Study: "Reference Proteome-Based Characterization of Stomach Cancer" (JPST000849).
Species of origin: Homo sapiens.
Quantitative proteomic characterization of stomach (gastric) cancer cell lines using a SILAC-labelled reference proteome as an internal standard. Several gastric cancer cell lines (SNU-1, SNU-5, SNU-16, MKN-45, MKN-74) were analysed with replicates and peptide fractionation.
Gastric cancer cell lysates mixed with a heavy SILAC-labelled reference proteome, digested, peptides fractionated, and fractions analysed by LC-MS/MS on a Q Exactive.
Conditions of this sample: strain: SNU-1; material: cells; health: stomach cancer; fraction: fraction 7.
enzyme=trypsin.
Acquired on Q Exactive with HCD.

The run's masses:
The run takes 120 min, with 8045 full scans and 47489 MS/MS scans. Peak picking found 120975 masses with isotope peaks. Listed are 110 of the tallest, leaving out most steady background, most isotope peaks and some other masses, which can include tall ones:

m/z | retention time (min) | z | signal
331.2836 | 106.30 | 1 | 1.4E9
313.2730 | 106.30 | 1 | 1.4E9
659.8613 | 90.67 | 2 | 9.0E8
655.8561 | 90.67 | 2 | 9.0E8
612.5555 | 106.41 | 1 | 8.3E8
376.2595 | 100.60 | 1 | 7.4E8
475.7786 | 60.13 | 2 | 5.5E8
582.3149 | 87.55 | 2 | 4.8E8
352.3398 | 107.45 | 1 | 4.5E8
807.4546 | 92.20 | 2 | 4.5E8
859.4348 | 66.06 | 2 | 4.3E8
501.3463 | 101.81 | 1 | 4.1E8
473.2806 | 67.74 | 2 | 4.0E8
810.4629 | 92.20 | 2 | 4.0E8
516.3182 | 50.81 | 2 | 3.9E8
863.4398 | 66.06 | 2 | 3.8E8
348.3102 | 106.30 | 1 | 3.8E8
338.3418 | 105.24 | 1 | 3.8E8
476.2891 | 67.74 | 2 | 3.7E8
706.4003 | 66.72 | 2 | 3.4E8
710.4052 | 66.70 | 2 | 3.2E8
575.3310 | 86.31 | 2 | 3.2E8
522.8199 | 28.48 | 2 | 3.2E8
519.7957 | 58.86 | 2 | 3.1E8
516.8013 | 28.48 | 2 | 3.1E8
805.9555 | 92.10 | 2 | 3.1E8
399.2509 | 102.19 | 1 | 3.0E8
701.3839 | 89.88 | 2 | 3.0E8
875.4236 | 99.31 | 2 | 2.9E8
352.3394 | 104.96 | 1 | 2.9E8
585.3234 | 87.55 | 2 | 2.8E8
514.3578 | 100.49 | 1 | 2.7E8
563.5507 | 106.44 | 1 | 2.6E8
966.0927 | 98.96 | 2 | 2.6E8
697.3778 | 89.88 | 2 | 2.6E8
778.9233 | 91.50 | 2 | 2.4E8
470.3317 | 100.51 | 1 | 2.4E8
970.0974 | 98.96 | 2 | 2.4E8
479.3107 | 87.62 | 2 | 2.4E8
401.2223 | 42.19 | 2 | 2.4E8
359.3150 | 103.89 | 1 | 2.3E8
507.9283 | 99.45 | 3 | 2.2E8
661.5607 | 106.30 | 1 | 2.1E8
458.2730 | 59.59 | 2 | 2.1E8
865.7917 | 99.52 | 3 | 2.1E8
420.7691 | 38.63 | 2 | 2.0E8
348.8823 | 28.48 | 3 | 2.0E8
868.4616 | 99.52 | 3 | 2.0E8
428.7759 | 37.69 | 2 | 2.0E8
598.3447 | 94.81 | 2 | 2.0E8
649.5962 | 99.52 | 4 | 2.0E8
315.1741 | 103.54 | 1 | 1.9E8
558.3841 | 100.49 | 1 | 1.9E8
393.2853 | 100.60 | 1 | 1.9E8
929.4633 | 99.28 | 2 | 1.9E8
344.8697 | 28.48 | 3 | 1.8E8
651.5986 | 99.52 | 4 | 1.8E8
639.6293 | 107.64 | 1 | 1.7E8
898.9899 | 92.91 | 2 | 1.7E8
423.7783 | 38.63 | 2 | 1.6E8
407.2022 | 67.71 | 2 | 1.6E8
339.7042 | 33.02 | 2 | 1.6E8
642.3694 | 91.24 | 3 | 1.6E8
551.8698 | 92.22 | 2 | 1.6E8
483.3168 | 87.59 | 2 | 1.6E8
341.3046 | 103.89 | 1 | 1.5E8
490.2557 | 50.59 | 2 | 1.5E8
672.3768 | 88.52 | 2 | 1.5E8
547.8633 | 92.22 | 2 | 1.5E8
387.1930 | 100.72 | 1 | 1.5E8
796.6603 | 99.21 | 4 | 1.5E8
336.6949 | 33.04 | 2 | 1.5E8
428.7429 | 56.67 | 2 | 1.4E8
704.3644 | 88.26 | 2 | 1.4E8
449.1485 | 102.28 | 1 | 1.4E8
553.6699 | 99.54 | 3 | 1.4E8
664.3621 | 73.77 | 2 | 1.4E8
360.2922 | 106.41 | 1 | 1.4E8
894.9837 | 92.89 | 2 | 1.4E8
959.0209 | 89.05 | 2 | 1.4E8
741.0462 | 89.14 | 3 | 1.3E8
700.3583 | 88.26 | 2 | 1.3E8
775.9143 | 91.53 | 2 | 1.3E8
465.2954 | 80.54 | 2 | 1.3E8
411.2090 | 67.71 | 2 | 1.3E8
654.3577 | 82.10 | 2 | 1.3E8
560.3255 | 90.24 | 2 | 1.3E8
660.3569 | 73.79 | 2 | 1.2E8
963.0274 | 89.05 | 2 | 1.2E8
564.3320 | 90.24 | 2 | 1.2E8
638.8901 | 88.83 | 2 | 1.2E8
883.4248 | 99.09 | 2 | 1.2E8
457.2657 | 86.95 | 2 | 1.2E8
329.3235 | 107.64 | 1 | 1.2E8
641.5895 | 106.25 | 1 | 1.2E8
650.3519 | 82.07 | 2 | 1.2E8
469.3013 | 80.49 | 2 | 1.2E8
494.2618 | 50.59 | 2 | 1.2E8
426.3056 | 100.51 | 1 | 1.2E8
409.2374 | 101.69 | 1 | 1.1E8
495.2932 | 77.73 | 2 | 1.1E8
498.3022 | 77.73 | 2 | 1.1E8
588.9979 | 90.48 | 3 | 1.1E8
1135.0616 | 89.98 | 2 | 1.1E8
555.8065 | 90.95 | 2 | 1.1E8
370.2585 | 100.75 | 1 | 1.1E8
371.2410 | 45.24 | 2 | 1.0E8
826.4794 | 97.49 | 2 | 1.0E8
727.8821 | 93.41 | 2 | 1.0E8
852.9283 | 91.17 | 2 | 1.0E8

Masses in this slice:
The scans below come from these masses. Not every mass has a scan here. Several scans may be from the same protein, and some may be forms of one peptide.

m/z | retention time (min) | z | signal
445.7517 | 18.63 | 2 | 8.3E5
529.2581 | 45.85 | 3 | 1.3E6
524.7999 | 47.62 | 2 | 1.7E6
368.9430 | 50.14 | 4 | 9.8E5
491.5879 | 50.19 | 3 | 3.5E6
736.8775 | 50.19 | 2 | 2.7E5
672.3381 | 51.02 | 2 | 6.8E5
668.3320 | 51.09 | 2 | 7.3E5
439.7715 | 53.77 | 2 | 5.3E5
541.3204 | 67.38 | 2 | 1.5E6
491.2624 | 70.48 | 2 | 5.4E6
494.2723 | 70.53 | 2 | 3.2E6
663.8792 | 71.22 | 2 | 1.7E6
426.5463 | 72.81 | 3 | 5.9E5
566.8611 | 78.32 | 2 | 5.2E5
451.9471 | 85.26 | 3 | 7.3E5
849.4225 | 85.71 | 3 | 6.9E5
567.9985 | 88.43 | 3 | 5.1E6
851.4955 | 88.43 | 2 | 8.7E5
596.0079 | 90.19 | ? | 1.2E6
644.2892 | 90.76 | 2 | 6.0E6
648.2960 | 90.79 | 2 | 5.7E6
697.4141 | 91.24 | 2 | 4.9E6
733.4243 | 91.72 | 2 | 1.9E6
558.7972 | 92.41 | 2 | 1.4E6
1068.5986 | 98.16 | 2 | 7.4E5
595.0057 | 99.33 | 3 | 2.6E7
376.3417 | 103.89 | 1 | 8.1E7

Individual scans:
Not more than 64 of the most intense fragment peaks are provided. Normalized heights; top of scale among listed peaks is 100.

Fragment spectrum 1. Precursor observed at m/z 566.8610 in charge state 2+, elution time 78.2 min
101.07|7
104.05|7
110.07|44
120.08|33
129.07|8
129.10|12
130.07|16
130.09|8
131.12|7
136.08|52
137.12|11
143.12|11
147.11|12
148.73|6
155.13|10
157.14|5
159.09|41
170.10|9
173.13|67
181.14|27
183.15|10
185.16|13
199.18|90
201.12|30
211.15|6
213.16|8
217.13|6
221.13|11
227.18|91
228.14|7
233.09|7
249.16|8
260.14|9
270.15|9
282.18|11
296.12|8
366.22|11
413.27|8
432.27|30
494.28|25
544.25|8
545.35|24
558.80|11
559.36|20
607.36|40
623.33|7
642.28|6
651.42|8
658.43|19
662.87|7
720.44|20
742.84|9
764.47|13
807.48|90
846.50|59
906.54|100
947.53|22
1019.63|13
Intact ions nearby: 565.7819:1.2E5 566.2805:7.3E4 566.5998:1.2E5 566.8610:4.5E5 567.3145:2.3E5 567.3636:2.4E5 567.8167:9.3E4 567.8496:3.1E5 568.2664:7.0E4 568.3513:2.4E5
Best hit: ILVSLLQANR(+6.02)
Posterior probability: 99%
Other possibilities: -
Marked peaks: 181.14 y1 | 366.22 y3 | 494.28 y4 | 607.36 y5 | 720.44 y6 | 807.48 y7 | 906.54 y8 | 1019.63 y9 | 227.18 b2 | 199.18 a2 | 173.13 int SL-CO | 185.16 int LV-CO | 201.12 int SL | 213.16 int LV | 101.07 immonium Q

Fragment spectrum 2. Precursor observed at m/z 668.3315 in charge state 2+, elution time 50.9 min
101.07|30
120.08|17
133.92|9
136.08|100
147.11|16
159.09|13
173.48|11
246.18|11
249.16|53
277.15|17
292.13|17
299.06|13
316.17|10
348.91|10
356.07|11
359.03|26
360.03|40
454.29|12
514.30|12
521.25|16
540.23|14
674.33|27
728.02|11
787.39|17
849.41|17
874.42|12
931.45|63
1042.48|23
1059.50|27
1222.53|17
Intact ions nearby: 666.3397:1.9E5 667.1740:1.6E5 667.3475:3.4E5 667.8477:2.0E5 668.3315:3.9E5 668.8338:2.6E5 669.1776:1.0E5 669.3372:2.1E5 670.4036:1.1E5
Best hit: IYQGSSGSYFVK
Posterior probability: 99%
Other possibilities: -
Marked peaks: 147.11 y1 | 246.18 y2 | 787.39 y7 | 874.42 y8 | 931.45 y9 | 1059.50 y10 | 277.15 b2 | 1042.48 y10-NH3 | 521.25 y10-H2O²⁺ | 249.16 a2 | 292.13 int YQ | 101.07 immonium Q | 120.08 immonium F | 136.08 immonium Y

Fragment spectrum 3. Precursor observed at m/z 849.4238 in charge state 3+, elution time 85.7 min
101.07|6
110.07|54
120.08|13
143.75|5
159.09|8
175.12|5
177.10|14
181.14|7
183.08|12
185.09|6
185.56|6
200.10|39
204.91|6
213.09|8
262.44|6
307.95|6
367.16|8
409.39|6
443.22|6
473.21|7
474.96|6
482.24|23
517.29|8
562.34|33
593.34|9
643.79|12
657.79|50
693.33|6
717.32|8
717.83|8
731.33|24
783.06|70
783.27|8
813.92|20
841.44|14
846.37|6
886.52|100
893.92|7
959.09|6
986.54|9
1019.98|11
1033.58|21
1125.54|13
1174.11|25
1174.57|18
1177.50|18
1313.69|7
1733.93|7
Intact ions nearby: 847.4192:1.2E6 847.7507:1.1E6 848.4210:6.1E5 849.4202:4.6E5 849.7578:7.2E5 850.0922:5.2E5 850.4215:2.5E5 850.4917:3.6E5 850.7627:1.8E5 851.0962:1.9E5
Best hit: AQPPDYTFPSGSGAHFPQVPGGAVR(+6.02)
Posterior probability: 90%
Other possibilities: -
Marked peaks: 181.14 y1 | 562.34 y6 | 886.52 y9 | 1033.58 y10 | 517.29 y10²⁺ | 813.92 y17²⁺ | 1125.54 y22²⁺ | 783.06 y23³⁺ | 200.10 b2 | 183.08 b2-NH3 | 1174.57 b24-H2O²⁺ | 213.09 int PD | 101.07 immonium Q | 110.07 immonium H | 120.08 immonium F

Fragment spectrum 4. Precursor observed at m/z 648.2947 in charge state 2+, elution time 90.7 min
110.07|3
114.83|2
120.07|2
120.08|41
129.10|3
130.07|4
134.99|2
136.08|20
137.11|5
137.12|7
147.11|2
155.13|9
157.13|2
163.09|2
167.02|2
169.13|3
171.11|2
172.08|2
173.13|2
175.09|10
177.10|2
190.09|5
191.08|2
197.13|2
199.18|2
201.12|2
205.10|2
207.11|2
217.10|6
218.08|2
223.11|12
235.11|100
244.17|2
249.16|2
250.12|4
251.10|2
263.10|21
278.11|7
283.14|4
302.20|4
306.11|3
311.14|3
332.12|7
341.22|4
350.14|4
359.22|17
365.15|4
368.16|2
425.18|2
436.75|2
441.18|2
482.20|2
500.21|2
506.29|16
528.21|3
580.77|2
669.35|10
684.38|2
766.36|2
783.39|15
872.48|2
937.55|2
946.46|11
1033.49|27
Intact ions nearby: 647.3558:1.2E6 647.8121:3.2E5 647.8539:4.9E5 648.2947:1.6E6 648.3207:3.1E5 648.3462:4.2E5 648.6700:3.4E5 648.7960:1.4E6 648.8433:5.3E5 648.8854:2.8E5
Best hit: DFSYNYFGFK(+8.01)
Posterior probability: 99%
Other possibilities: -
Marked peaks: 155.13 y1 | 302.20 y2 | 359.22 y3 | 506.29 y4 | 669.35 y5 | 783.39 y6 | 946.46 y7 | 1033.49 y8 | 263.10 b2 | 350.14 b3 | 137.12 y1-H2O | 766.36 y6-NH3 | 332.12 b3-H2O | 235.11 a2 | 177.10 int FG-CO | 205.10 int FG | 223.11 int SY-CO | 250.12 int YN-CO | 251.10 int SY | 278.11 int YN | 283.14 int YF-CO | 311.14 int YF | 365.15 int SYN | 368.16 int YFG | 425.18 int NYF | 441.18 int YNY | 482.20 int NYFG | 528.21 int SYNY | 120.08 immonium F | 136.08 immonium Y

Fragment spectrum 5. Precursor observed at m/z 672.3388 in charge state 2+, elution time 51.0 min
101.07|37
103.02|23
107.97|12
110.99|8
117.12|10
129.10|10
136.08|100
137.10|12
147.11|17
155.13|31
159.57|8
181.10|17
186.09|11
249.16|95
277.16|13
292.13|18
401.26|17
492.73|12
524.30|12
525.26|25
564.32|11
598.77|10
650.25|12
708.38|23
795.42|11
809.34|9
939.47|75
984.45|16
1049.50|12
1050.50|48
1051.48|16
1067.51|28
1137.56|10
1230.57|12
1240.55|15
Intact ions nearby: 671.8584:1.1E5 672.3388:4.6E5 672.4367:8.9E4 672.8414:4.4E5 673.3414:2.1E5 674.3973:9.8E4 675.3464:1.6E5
Compared with scan 2, the neutral mass is about 8.01 Da heavier. Shared peaks include that scan's b2. Shifted by that mass: that scan's y1 to 155.13, y7 to 795.42, y9 to 939.47, y10 to 1067.51.
Best hit: IYQGSSGSYFVK(+8.01)
Posterior probability: 99%
Other possibilities: -
Marked peaks: 155.13 y1 | 401.26 y3 | 564.32 y4 | 708.38 y6 | 795.42 y7 | 939.47 y9 | 1067.51 y10 | 1230.57 y11 | 277.16 b2 | 1049.50 y10-H2O | 1050.50 y10-NH3 | 525.26 y10-H2O²⁺ | 249.16 a2 | 186.09 int QG | 292.13 int YQ | 101.07 immonium Q | 136.08 immonium Y

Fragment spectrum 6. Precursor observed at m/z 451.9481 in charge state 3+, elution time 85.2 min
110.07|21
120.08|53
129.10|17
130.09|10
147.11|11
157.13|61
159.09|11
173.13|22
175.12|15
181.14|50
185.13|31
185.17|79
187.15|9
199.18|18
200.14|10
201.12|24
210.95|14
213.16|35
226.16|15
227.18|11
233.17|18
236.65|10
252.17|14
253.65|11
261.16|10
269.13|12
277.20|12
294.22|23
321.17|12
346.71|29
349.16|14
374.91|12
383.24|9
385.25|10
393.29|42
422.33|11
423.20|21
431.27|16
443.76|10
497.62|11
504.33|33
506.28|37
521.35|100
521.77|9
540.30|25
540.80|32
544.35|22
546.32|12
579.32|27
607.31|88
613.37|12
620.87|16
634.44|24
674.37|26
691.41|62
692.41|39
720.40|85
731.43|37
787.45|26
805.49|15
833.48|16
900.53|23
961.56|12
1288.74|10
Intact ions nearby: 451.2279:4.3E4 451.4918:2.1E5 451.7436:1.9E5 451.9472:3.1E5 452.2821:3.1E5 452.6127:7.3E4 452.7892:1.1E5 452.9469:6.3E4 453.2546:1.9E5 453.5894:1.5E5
Best hit: ISR(+6.02)DELLQVLR(+6.02)
Posterior probability: 99%
Other possibilities: -
Marked peaks: 181.14 y1 | 294.22 y2 | 393.29 y3 | 521.35 y4 | 634.44 y5 | 620.87 y10²⁺ | 201.12 b2 | 607.31 b5 | 720.40 b6 | 833.48 b7 | 277.20 y2-NH3 | 504.33 y4-NH3 | 173.13 a2 | 579.32 a5 | 692.41 a6 | 805.49 a7

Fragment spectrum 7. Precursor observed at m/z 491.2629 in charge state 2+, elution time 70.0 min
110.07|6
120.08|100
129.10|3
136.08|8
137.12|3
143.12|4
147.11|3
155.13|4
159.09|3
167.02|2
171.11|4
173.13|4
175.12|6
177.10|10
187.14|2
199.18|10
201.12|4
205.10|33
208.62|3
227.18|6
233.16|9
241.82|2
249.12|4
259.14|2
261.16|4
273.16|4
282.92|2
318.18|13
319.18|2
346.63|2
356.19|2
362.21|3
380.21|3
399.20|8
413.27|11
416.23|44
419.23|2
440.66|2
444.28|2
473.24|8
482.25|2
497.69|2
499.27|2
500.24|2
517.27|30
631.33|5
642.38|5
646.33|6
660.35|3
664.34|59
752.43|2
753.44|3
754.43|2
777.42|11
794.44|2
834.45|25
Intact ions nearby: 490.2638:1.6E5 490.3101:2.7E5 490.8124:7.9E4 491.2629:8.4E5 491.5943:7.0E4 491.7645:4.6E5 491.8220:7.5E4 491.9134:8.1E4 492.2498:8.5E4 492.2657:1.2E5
Best hit: FGLFTPGSR
Posterior probability: 99%
Other possibilities: -
Marked peaks: 175.12 y1 | 319.18 y3 | 416.23 y4 | 208.62 y4²⁺ | 517.27 y5 | 259.14 y5²⁺ | 664.34 y6 | 777.42 y7 | 834.45 y8 | 205.10 b2 | 318.18 b3 | 399.20 y4-NH3 | 499.27 y5-H2O | 500.24 y5-NH3 | 646.33 y6-H2O | 380.21 y7-H2O²⁺ | 177.10 a2 | 482.25 p-H2O²⁺ | 143.12 int GL-CO | 171.11 int GL | 233.16 int LF-CO | 249.12 int FT | 261.16 int LF | 362.21 int LFT | 419.23 int GLFT | 120.08 immonium F

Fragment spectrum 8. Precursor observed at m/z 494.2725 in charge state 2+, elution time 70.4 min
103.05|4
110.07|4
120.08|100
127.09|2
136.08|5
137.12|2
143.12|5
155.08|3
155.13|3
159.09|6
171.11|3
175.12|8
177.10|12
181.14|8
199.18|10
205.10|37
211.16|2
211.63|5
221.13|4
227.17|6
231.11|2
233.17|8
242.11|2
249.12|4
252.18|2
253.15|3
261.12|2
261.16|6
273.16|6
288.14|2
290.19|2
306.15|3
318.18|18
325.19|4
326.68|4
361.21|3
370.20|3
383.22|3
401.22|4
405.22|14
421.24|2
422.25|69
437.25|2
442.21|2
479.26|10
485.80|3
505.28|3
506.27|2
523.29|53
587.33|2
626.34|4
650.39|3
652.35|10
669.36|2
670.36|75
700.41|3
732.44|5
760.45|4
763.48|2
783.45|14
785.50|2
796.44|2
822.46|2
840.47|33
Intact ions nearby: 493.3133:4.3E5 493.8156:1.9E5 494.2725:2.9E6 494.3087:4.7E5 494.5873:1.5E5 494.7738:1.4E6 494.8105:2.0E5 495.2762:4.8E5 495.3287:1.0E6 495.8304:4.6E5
Compared with scan 7, this peptide measures about 6.02 Da heavier. The peaks in common include scan 7's b2 and b3. Moved by the same mass, divided by the ion's charge: that scan's y1 to 181.14, y3 to 325.19, y4 to 422.25, y4²⁺ to 211.63, y5 to 523.29.
Best hit: FGLFTPGSR(+6.02)
Posterior probability: 99%
Other possibilities: -
Marked peaks: 181.14 y1 | 325.19 y3 | 422.25 y4 | 211.63 y4²⁺ | 523.29 y5 | 670.36 y6 | 783.45 y7 | 840.47 y8 | 205.10 b2 | 318.18 b3 | 405.22 y4-NH3 | 505.28 y5-H2O | 506.27 y5-NH3 | 253.15 y5-H2O²⁺ | 652.35 y6-H2O | 326.68 y6-H2O²⁺ | 383.22 y7-H2O²⁺ | 822.46 y8-H2O | 177.10 a2 | 290.19 a3 | 127.09 int PG-CO | 143.12 int GL-CO | 155.08 int PG | 171.11 int GL | 221.13 int FT-CO | 231.11 int FT-H2O | 233.17 int LF-CO | 242.11 int PGS | 249.12 int FT | 261.16 int LF | 120.08 immonium F

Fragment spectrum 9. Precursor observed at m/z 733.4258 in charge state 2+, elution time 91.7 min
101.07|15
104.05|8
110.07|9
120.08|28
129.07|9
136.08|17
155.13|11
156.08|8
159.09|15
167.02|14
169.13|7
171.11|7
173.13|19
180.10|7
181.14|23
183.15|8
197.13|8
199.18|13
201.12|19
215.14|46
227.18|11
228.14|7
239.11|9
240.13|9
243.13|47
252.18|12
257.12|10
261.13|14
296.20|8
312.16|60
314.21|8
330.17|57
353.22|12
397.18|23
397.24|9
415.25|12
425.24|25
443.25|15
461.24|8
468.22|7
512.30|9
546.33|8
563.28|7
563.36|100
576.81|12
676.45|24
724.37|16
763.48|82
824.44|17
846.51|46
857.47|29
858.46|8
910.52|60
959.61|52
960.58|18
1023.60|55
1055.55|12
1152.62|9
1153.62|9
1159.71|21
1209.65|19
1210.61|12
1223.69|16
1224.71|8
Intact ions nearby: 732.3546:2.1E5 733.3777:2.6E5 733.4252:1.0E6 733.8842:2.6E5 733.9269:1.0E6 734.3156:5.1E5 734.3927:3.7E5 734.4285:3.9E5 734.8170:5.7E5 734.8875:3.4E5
Best hit: IESILM(+15.99)SLPLTAR(+6.02)
Posterior probability: 99%
Other possibilities: -
Marked peaks: 181.14 y1 | 252.18 y2 | 353.22 y3 | 563.36 y5 | 763.48 y7 | 910.52 y8 | 1023.60 y9 | 512.30 y9²⁺ | 243.13 b2 | 330.17 b3 | 443.25 b4 | 546.33 y5-NH3 | 846.51 y8-CH4SO | 959.61 y9-CH4SO | 1159.71 y11-CH4SO | 312.16 b3-H2O | 425.24 b4-H2O | 215.14 a2 | 415.25 a4 | 173.13 int SI-CO | 199.18 int IL-CO | 201.12 int SI | 227.18 int IL | 261.13 int LM(+15.99) | 296.20 int SIL-H2O | 314.21 int SIL | 461.24 int SILM(+15.99) | 104.05 immonium M

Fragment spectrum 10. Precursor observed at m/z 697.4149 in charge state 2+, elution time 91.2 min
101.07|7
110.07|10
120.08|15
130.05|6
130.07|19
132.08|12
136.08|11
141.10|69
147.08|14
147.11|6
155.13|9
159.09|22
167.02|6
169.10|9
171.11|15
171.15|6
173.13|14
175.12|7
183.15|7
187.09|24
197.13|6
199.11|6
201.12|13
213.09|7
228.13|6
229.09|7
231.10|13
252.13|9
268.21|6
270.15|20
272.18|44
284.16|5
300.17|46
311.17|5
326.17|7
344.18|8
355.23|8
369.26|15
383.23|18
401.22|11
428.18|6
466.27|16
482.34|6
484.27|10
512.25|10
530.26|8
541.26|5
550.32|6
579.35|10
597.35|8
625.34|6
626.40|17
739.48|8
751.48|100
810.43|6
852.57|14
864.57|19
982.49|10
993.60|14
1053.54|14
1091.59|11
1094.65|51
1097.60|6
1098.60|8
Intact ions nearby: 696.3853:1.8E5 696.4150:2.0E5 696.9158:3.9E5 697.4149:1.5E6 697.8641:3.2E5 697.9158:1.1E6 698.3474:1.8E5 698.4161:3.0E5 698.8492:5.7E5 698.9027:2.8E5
Best hit: LWTEIPTAITIK(+8.01)
Posterior probability: 99%
Other possibilities: -
Marked peaks: 155.13 y1 | 268.21 y2 | 369.26 y3 | 482.34 y4 | 751.48 y7 | 864.57 y8 | 993.60 y9 | 1094.65 y10 | 300.17 b2 | 401.22 b3 | 530.26 b4 | 512.25 b4-H2O | 272.18 a2 | 252.13 int PTA-H2O | 270.15 int PTA | 326.17 int TEI-H2O | 344.18 int TEI | 383.23 int IPTA | 159.09 immonium W

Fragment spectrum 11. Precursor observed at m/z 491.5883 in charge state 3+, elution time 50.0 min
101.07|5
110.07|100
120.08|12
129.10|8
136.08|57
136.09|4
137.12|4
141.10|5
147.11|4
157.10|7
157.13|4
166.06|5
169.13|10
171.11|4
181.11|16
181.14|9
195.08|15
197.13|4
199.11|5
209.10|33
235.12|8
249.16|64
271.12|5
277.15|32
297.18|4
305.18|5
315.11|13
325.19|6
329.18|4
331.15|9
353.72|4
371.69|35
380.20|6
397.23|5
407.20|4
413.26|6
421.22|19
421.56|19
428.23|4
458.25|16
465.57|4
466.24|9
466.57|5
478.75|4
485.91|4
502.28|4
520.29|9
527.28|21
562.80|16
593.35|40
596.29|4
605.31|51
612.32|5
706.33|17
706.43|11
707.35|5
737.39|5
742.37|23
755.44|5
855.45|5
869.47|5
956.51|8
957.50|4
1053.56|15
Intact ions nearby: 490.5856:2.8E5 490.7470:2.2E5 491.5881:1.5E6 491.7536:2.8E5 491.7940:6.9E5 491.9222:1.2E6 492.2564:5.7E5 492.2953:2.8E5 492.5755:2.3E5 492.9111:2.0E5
Best hit: NPHAPTIHFNYR(+6.02)
Posterior probability: 99%
Other possibilities: -
Marked peaks: 181.14 y1 | 458.25 y3 | 605.31 y4 | 742.37 y5 | 371.69 y5²⁺ | 428.23 y6²⁺ | 956.51 y7 | 478.75 y7²⁺ | 1053.56 y8 | 527.28 y8²⁺ | 562.80 y9²⁺ | 421.22 y10³⁺ | 195.08 b2-NH3 | 331.15 b3-H2O | 485.91 p-NH3³⁺ | 171.11 int PT-CO | 181.11 int HA-CO | 199.11 int PT | 209.10 int HA | 235.12 int PH | 407.20 int HAPT | 110.07 immonium H | 120.08 immonium F | 136.08 immonium Y | 421.56 y10³⁺ M+1

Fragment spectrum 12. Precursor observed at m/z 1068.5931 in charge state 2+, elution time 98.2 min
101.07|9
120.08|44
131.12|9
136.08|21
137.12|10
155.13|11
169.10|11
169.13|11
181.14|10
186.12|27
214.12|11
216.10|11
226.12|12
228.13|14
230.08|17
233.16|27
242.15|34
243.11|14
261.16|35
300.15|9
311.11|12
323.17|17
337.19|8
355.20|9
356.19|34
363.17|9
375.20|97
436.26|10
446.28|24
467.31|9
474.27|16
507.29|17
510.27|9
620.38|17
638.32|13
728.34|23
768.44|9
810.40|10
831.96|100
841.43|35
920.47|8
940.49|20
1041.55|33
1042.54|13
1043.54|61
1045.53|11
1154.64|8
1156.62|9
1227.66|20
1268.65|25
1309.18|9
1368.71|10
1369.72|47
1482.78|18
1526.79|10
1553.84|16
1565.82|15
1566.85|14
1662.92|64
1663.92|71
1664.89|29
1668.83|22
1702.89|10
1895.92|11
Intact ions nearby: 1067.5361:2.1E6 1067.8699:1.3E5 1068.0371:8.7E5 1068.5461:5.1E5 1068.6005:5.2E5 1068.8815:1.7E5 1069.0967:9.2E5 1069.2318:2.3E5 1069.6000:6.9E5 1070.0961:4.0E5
Best hit: FINVPPQIALPMYQQLQK(+8.01)
Posterior probability: 90%
Other possibilities: -
Marked peaks: 155.13 y1 | 1043.54 y8 | 1156.62 y9 | 1227.66 y10 | 1662.92 y14 | 831.96 y14²⁺ | 261.16 b2 | 375.20 b3 | 474.27 b4 | 137.12 y1-H2O | 233.16 a2 | 446.28 a4 | 323.17 int PPQ | 436.26 int PPQI | 507.29 int PPQIA | 620.38 int PPQIAL | 101.07 immonium Q | 120.08 immonium F | 136.08 immonium Y | 1663.92 y14 M+1

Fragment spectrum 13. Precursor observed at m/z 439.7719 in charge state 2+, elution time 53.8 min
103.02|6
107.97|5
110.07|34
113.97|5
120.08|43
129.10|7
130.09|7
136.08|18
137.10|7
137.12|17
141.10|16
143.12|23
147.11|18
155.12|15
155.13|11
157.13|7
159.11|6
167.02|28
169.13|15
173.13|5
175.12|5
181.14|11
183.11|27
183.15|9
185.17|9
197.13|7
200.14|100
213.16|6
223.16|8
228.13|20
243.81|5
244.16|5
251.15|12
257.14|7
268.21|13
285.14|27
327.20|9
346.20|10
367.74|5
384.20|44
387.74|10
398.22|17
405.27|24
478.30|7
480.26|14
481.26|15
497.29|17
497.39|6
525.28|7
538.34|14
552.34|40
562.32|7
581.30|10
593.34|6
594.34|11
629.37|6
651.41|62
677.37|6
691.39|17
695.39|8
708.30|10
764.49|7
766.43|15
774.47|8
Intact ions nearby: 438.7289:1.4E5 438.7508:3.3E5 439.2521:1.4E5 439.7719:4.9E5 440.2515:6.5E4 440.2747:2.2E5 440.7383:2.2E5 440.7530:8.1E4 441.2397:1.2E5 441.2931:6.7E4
Best hit: NLVFHLK(+8.01)
Posterior probability: 99%
Other possibilities: -
Marked peaks: 155.13 y1 | 268.21 y2 | 405.27 y3 | 552.34 y4 | 651.41 y5 | 764.49 y6 | 228.13 b2 | 327.20 b3 | 137.12 y1-H2O | 200.14 a2 | 384.20 int VFH | 398.22 int FHL | 497.29 int LVFH | 110.07 immonium H | 120.08 immonium F

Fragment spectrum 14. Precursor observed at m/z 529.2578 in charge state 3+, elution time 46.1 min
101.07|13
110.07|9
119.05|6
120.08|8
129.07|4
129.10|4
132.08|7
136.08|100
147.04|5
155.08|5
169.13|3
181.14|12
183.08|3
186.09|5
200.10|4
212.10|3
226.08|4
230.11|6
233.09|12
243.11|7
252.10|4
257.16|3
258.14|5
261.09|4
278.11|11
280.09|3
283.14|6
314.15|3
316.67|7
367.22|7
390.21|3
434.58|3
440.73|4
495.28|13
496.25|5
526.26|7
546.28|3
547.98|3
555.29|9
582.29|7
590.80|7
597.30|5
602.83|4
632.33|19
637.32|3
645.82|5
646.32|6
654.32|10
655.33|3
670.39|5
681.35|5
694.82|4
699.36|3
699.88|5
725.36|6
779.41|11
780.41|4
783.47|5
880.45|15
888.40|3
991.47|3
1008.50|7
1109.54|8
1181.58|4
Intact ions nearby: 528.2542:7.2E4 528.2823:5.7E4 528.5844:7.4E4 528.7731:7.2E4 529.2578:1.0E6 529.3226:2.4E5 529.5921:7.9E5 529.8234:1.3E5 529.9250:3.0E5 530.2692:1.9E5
Best hit: YNQATQTFHQWR(+6.02)
Posterior probability: 99%
Other possibilities: -
Marked peaks: 181.14 y1 | 367.22 y2 | 495.28 y3 | 632.33 y4 | 316.67 y4²⁺ | 779.41 y5 | 390.21 y5²⁺ | 880.45 y6 | 440.73 y6²⁺ | 1008.50 y7 | 1109.54 y8 | 555.29 y8²⁺ | 590.80 y9²⁺ | 278.11 b2 | 991.47 y7-NH3 | 496.25 y7-NH3²⁺ | 546.28 y8-H2O²⁺ | 582.29 y9-NH3²⁺ | 645.82 y10-H2O²⁺ | 646.32 y10-NH3²⁺ | 261.09 b2-NH3 | 200.10 int QA | 212.10 int TQ-H2O | 230.11 int TQ | 243.11 int NQ | 314.15 int NQA | 101.07 immonium Q | 110.07 immonium H | 120.08 immonium F | 136.08 immonium Y

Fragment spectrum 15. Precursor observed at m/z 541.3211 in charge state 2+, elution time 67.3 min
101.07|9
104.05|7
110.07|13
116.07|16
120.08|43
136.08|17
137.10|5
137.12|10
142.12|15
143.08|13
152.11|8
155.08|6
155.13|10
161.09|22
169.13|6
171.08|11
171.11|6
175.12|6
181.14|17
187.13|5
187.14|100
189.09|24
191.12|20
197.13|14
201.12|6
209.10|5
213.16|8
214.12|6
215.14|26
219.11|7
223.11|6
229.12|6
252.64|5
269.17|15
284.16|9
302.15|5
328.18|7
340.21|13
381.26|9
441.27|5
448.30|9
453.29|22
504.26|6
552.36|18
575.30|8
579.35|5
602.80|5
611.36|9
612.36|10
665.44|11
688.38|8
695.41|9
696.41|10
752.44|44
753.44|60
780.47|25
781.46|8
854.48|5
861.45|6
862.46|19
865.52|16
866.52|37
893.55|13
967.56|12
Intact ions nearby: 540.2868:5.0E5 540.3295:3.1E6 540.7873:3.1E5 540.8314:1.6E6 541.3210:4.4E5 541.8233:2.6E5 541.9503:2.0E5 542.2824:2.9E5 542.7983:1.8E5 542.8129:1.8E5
Best hit: STLDIVLANK(+8.01)
Posterior probability: 99%
Other possibilities: -
Marked peaks: 155.13 y1 | 269.17 y2 | 340.21 y3 | 453.29 y4 | 552.36 y5 | 665.44 y6 | 780.47 y7 | 893.55 y8 | 189.09 b2 | 137.12 y1-H2O | 171.08 b2-H2O | 284.16 b3-H2O | 161.09 a2 | 328.18 int DIV | 441.27 int LDIV

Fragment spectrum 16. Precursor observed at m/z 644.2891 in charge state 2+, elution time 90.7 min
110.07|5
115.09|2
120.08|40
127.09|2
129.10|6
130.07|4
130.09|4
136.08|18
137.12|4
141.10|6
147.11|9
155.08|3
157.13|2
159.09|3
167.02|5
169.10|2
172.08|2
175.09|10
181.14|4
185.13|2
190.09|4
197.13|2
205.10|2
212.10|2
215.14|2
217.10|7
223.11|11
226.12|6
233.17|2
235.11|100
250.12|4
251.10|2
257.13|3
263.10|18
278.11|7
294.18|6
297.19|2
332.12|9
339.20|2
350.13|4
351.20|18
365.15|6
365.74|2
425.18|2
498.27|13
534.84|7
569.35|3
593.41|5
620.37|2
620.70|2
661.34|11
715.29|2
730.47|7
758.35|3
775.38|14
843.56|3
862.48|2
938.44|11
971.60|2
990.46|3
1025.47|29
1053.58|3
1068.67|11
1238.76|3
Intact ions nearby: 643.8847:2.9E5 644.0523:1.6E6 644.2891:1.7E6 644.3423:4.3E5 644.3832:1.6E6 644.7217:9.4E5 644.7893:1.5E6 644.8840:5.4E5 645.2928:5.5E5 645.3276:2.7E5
Relative to scan 4, the neutral mass is about 8.01 Da lighter. Recurring here: that scan's b2 and b3. Shifted by that mass: that scan's y1 to 147.11, y2 to 294.18, y3 to 351.20, y4 to 498.27, y5 to 661.34.
Best hit: DFSYNYFGFK
Posterior probability: 99%
Other possibilities: -
Marked peaks: 147.11 y1 | 294.18 y2 | 351.20 y3 | 498.27 y4 | 661.34 y5 | 775.38 y6 | 938.44 y7 | 1025.47 y8 | 263.10 b2 | 350.13 b3 | 129.10 y1-H2O | 130.09 y1-NH3 | 758.35 y6-NH3 | 332.12 b3-H2O | 235.11 a2 | 205.10 int FG | 223.11 int SY-CO | 250.12 int YN-CO | 251.10 int SY | 278.11 int YN | 365.15 int SYN | 425.18 int NYF | 120.08 immonium F | 136.08 immonium Y

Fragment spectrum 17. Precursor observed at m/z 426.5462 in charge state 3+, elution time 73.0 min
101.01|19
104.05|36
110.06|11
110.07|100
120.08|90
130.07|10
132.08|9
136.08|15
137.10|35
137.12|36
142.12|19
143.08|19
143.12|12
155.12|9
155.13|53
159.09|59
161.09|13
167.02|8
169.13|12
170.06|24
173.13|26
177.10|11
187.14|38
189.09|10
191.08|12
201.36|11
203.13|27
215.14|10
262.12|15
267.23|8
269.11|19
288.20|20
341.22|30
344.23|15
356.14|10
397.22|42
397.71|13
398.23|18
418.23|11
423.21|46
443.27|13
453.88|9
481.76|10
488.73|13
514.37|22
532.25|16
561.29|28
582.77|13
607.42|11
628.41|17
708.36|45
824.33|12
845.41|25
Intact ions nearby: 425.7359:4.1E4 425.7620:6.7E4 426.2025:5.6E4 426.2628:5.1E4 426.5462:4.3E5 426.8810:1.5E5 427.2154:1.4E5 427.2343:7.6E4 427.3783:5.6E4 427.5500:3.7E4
Best hit: LTSMHFYGWK(+8.01)
Posterior probability: 99%
Other possibilities: -
Marked peaks: 155.13 y1 | 398.23 y3 | 561.29 y4 | 708.36 y5 | 845.41 y6 | 423.21 y6²⁺ | 488.73 y7²⁺ | 532.25 y8²⁺ | 582.77 y9²⁺ | 215.14 b2 | 137.12 y1-H2O | 187.14 a2 | 161.09 int TS-CO | 189.09 int TS | 269.11 int MH | 356.14 int SMH | 104.05 immonium M | 110.07 immonium H | 120.08 immonium F | 136.08 immonium Y | 159.09 immonium W

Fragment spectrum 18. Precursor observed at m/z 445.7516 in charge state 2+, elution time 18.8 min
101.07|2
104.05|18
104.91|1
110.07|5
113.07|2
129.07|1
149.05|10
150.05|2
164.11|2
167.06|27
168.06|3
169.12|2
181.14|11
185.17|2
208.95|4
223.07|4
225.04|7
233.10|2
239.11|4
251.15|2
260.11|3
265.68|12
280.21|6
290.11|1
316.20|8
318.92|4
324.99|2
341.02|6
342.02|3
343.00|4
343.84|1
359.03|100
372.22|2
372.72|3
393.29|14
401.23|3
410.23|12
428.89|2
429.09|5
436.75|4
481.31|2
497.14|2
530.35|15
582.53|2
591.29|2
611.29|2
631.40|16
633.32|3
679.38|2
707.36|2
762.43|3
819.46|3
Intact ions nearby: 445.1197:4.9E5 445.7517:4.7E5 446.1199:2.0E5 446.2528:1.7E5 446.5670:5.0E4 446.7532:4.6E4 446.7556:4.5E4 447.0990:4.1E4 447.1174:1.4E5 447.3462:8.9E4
Best hit: AGMTHIVR(+6.02)
Posterior probability: 99%
Other possibilities: -
Marked peaks: 181.14 y1 | 280.21 y2 | 393.29 y3 | 530.35 y4 | 265.68 y4²⁺ | 631.40 y5 | 316.20 y5²⁺ | 762.43 y6 | 819.46 y7 | 410.23 y7²⁺ | 129.07 b2 | 260.11 b3 | 611.29 b6 | 164.11 y1-NH3 | 372.72 y6-H2O²⁺ | 401.23 y7-H2O²⁺ | 101.07 a2 | 436.75 p-H2O²⁺ | 290.11 int GMT | 104.05 immonium M | 110.07 immonium H

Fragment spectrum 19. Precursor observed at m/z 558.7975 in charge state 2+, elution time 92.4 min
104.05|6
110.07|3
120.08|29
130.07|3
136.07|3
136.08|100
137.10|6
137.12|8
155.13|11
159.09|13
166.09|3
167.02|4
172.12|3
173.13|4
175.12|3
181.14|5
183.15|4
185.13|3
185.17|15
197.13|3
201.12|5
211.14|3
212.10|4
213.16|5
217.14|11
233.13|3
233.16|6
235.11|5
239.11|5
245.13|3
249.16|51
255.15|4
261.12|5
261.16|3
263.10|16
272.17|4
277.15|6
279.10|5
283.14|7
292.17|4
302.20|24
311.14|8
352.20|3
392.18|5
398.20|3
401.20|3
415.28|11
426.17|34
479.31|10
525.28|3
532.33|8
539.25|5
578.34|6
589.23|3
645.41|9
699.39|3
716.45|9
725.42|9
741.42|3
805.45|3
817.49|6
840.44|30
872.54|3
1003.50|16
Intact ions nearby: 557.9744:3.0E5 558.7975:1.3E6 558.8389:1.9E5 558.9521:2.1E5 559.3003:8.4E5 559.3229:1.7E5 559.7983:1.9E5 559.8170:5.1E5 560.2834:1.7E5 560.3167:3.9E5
Best hit: LYDFYLFK(+8.01)
Posterior probability: 99%
Other possibilities: -
Marked peaks: 155.13 y1 | 302.20 y2 | 415.28 y3 | 578.34 y4 | 725.42 y5 | 840.44 y6 | 1003.50 y7 | 277.15 b2 | 392.18 b3 | 539.25 b4 | 137.12 y1-H2O | 249.16 a2 | 233.16 int LF-CO | 235.11 int DF-CO | 261.16 int LF | 263.10 int DF | 279.10 int YD | 283.14 int FY-CO | 311.14 int FY | 426.17 int YDF | 120.08 immonium F | 136.08 immonium Y

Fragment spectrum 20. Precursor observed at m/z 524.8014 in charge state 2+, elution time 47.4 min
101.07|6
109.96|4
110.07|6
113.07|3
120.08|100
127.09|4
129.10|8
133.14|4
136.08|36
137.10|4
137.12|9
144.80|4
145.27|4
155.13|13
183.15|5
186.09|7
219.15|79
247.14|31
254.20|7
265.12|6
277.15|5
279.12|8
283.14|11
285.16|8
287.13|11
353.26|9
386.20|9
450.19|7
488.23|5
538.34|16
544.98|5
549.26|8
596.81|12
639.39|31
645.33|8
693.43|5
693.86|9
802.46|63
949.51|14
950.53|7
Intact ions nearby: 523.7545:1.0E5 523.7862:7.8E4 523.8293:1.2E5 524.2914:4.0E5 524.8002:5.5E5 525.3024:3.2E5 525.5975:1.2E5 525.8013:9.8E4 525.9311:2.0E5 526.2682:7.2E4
Best hit: VFYTGQVVK(+8.01)
Posterior probability: 99%
Other possibilities: -
Marked peaks: 155.13 y1 | 254.20 y2 | 353.26 y3 | 538.34 y5 | 639.39 y6 | 802.46 y7 | 247.14 b2 | 137.12 y1-H2O | 219.15 a2 | 186.09 int GQ | 265.12 int YT | 285.16 int GQV | 287.13 int TGQ | 386.20 int TGQV | 450.19 int YTGQ | 101.07 immonium Q | 120.08 immonium F | 136.08 immonium Y

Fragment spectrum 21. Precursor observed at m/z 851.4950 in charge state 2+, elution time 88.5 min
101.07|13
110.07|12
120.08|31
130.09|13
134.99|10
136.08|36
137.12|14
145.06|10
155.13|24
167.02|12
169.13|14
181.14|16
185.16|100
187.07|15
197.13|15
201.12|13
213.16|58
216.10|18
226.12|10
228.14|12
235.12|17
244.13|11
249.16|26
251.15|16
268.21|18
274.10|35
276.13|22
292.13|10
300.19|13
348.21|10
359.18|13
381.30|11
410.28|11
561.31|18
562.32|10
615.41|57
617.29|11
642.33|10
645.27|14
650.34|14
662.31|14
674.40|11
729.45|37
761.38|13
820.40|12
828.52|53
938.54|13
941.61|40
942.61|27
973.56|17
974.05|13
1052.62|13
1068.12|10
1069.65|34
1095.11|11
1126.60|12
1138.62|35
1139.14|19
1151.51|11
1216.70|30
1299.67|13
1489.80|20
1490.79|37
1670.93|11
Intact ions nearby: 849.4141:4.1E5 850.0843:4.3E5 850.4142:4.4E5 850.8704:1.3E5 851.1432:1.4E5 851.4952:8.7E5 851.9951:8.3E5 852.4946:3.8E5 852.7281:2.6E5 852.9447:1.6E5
Best hit: VLSGEFQIVNPHLLK(+8.01)
Posterior probability: 99%
Other possibilities: -
Marked peaks: 155.13 y1 | 268.21 y2 | 381.30 y3 | 615.41 y5 | 729.45 y6 | 828.52 y7 | 941.61 y8 | 1069.65 y9 | 1489.80 y13 | 213.16 b2 | 300.19 b3 | 761.38 b7 | 137.12 y1-H2O | 1052.62 y9-NH3 | 185.16 a2 | 145.06 int SG | 187.07 int GE | 201.12 int LS | 235.12 int PH | 251.15 int HL | 274.10 int SGE | 276.13 int FQ | 348.21 int PHL | 101.07 immonium Q | 110.07 immonium H | 120.08 immonium F

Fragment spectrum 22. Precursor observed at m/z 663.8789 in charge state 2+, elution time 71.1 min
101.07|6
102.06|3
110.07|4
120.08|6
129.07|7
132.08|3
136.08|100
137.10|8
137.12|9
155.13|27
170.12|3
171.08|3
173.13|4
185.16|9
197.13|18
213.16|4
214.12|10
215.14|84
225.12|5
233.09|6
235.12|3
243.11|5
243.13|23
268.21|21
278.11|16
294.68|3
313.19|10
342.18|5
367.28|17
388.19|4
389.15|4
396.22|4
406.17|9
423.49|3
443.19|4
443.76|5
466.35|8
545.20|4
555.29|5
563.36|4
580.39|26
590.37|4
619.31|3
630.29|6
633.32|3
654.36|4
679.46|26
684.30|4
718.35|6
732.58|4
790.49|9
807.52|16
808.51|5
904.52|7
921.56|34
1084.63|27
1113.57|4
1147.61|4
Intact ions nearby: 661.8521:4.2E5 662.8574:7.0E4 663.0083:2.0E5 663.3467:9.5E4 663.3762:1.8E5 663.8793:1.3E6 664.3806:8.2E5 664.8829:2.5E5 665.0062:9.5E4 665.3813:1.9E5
Best hit: EIYNQVNVVLK(+8.01)
Posterior probability: 99%
Other possibilities: -
Marked peaks: 155.13 y1 | 268.21 y2 | 367.28 y3 | 466.35 y4 | 580.39 y5 | 679.46 y6 | 807.52 y7 | 921.56 y8 | 1084.63 y9 | 243.13 b2 | 137.12 y1-H2O | 563.36 y5-NH3 | 790.49 y7-NH3 | 225.12 b2-H2O | 388.19 b3-H2O | 630.29 b5-H2O | 102.06 a1 | 215.14 a2 | 185.16 int VL-CO | 213.16 int VL | 214.12 int VN | 243.11 int NQ | 278.11 int YN | 313.19 int VNV | 342.18 int NQV | 406.17 int YNQ | 101.07 immonium Q | 136.08 immonium Y

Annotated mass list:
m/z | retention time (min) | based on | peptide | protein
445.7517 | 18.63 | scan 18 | AGMTHIVR(+6.02) | RPL3
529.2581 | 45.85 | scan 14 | YNQATQTFHQWR(+6.02) | ENAH
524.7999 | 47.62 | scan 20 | VFYTGQVVK(+8.01) | PDCD11
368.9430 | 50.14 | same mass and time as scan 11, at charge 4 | NPHAPTIHFNYR(+6.02) | CPOX
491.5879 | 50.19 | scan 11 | NPHAPTIHFNYR(+6.02) | CPOX
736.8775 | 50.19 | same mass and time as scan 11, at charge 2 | NPHAPTIHFNYR(+6.02) | CPOX
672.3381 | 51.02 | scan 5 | IYQGSSGSYFVK(+8.01) | PI4K2A
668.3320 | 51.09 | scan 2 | IYQGSSGSYFVK | PI4K2A
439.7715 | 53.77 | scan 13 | NLVFHLK(+8.01) | MX1
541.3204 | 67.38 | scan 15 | STLDIVLANK(+8.01) | RRM1
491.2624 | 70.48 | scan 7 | FGLFTPGSR | CPOX
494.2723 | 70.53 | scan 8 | FGLFTPGSR(+6.02) | CPOX
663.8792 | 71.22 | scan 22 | EIYNQVNVVLK(+8.01) | CYRIB
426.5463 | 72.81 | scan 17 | LTSMHFYGWK(+8.01) | RRM1
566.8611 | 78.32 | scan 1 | ILVSLLQANR(+6.02) | ANXA13
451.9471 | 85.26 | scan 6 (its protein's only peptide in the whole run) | ISR(+6.02)DELLQVLR(+6.02) | CHP1 (rests on one peptide)
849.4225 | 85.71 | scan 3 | AQPPDYTFPSGSGAHFPQVPGGAVR(+6.02) | PI4K2A
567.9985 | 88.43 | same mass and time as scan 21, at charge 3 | VLSGEFQIVNPHLLK(+8.01) | RRM1
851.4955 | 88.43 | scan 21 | VLSGEFQIVNPHLLK(+8.01) | RRM1
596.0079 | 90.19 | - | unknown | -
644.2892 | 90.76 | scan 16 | DFSYNYFGFK | RRM1
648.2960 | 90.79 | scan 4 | DFSYNYFGFK(+8.01) | RRM1
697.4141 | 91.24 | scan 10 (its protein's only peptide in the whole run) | LWTEIPTAITIK(+8.01) | ITPR3 (rests on one peptide)
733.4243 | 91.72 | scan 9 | IESILM(+15.99)SLPLTAR(+6.02) | CPOX
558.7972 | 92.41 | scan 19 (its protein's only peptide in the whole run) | LYDFYLFK(+8.01) | QRICH1 (rests on one peptide)
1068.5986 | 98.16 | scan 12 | FINVPPQIALPMYQQLQK(+8.01) | BCCIP (or a close relative)
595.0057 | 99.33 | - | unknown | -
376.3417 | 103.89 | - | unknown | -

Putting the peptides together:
- Scans 2, 3 and 5: 2 peptides of Phosphatidylinositol 4-kinase type 2-alpha (PI4K2A, Q9BTU6). These scans cover residues 13-37 and 130-141 of its 479 residues.
- Scans 4, 15, 16, 17 and 21: 4 peptides of Ribonucleoside-diphosphate reductase large subunit (RRM1, P23921). These scans cover residues 119-128, 140-149, 629-643 and 720-729 of its 792 residues.
- Scans 7, 8, 9 and 11: 3 peptides of Oxygen-dependent coproporphyrinogen-III oxidase, mitochondrial (CPOX, P36551). These scans cover residues 251-262 and 405-426 of its 454 residues.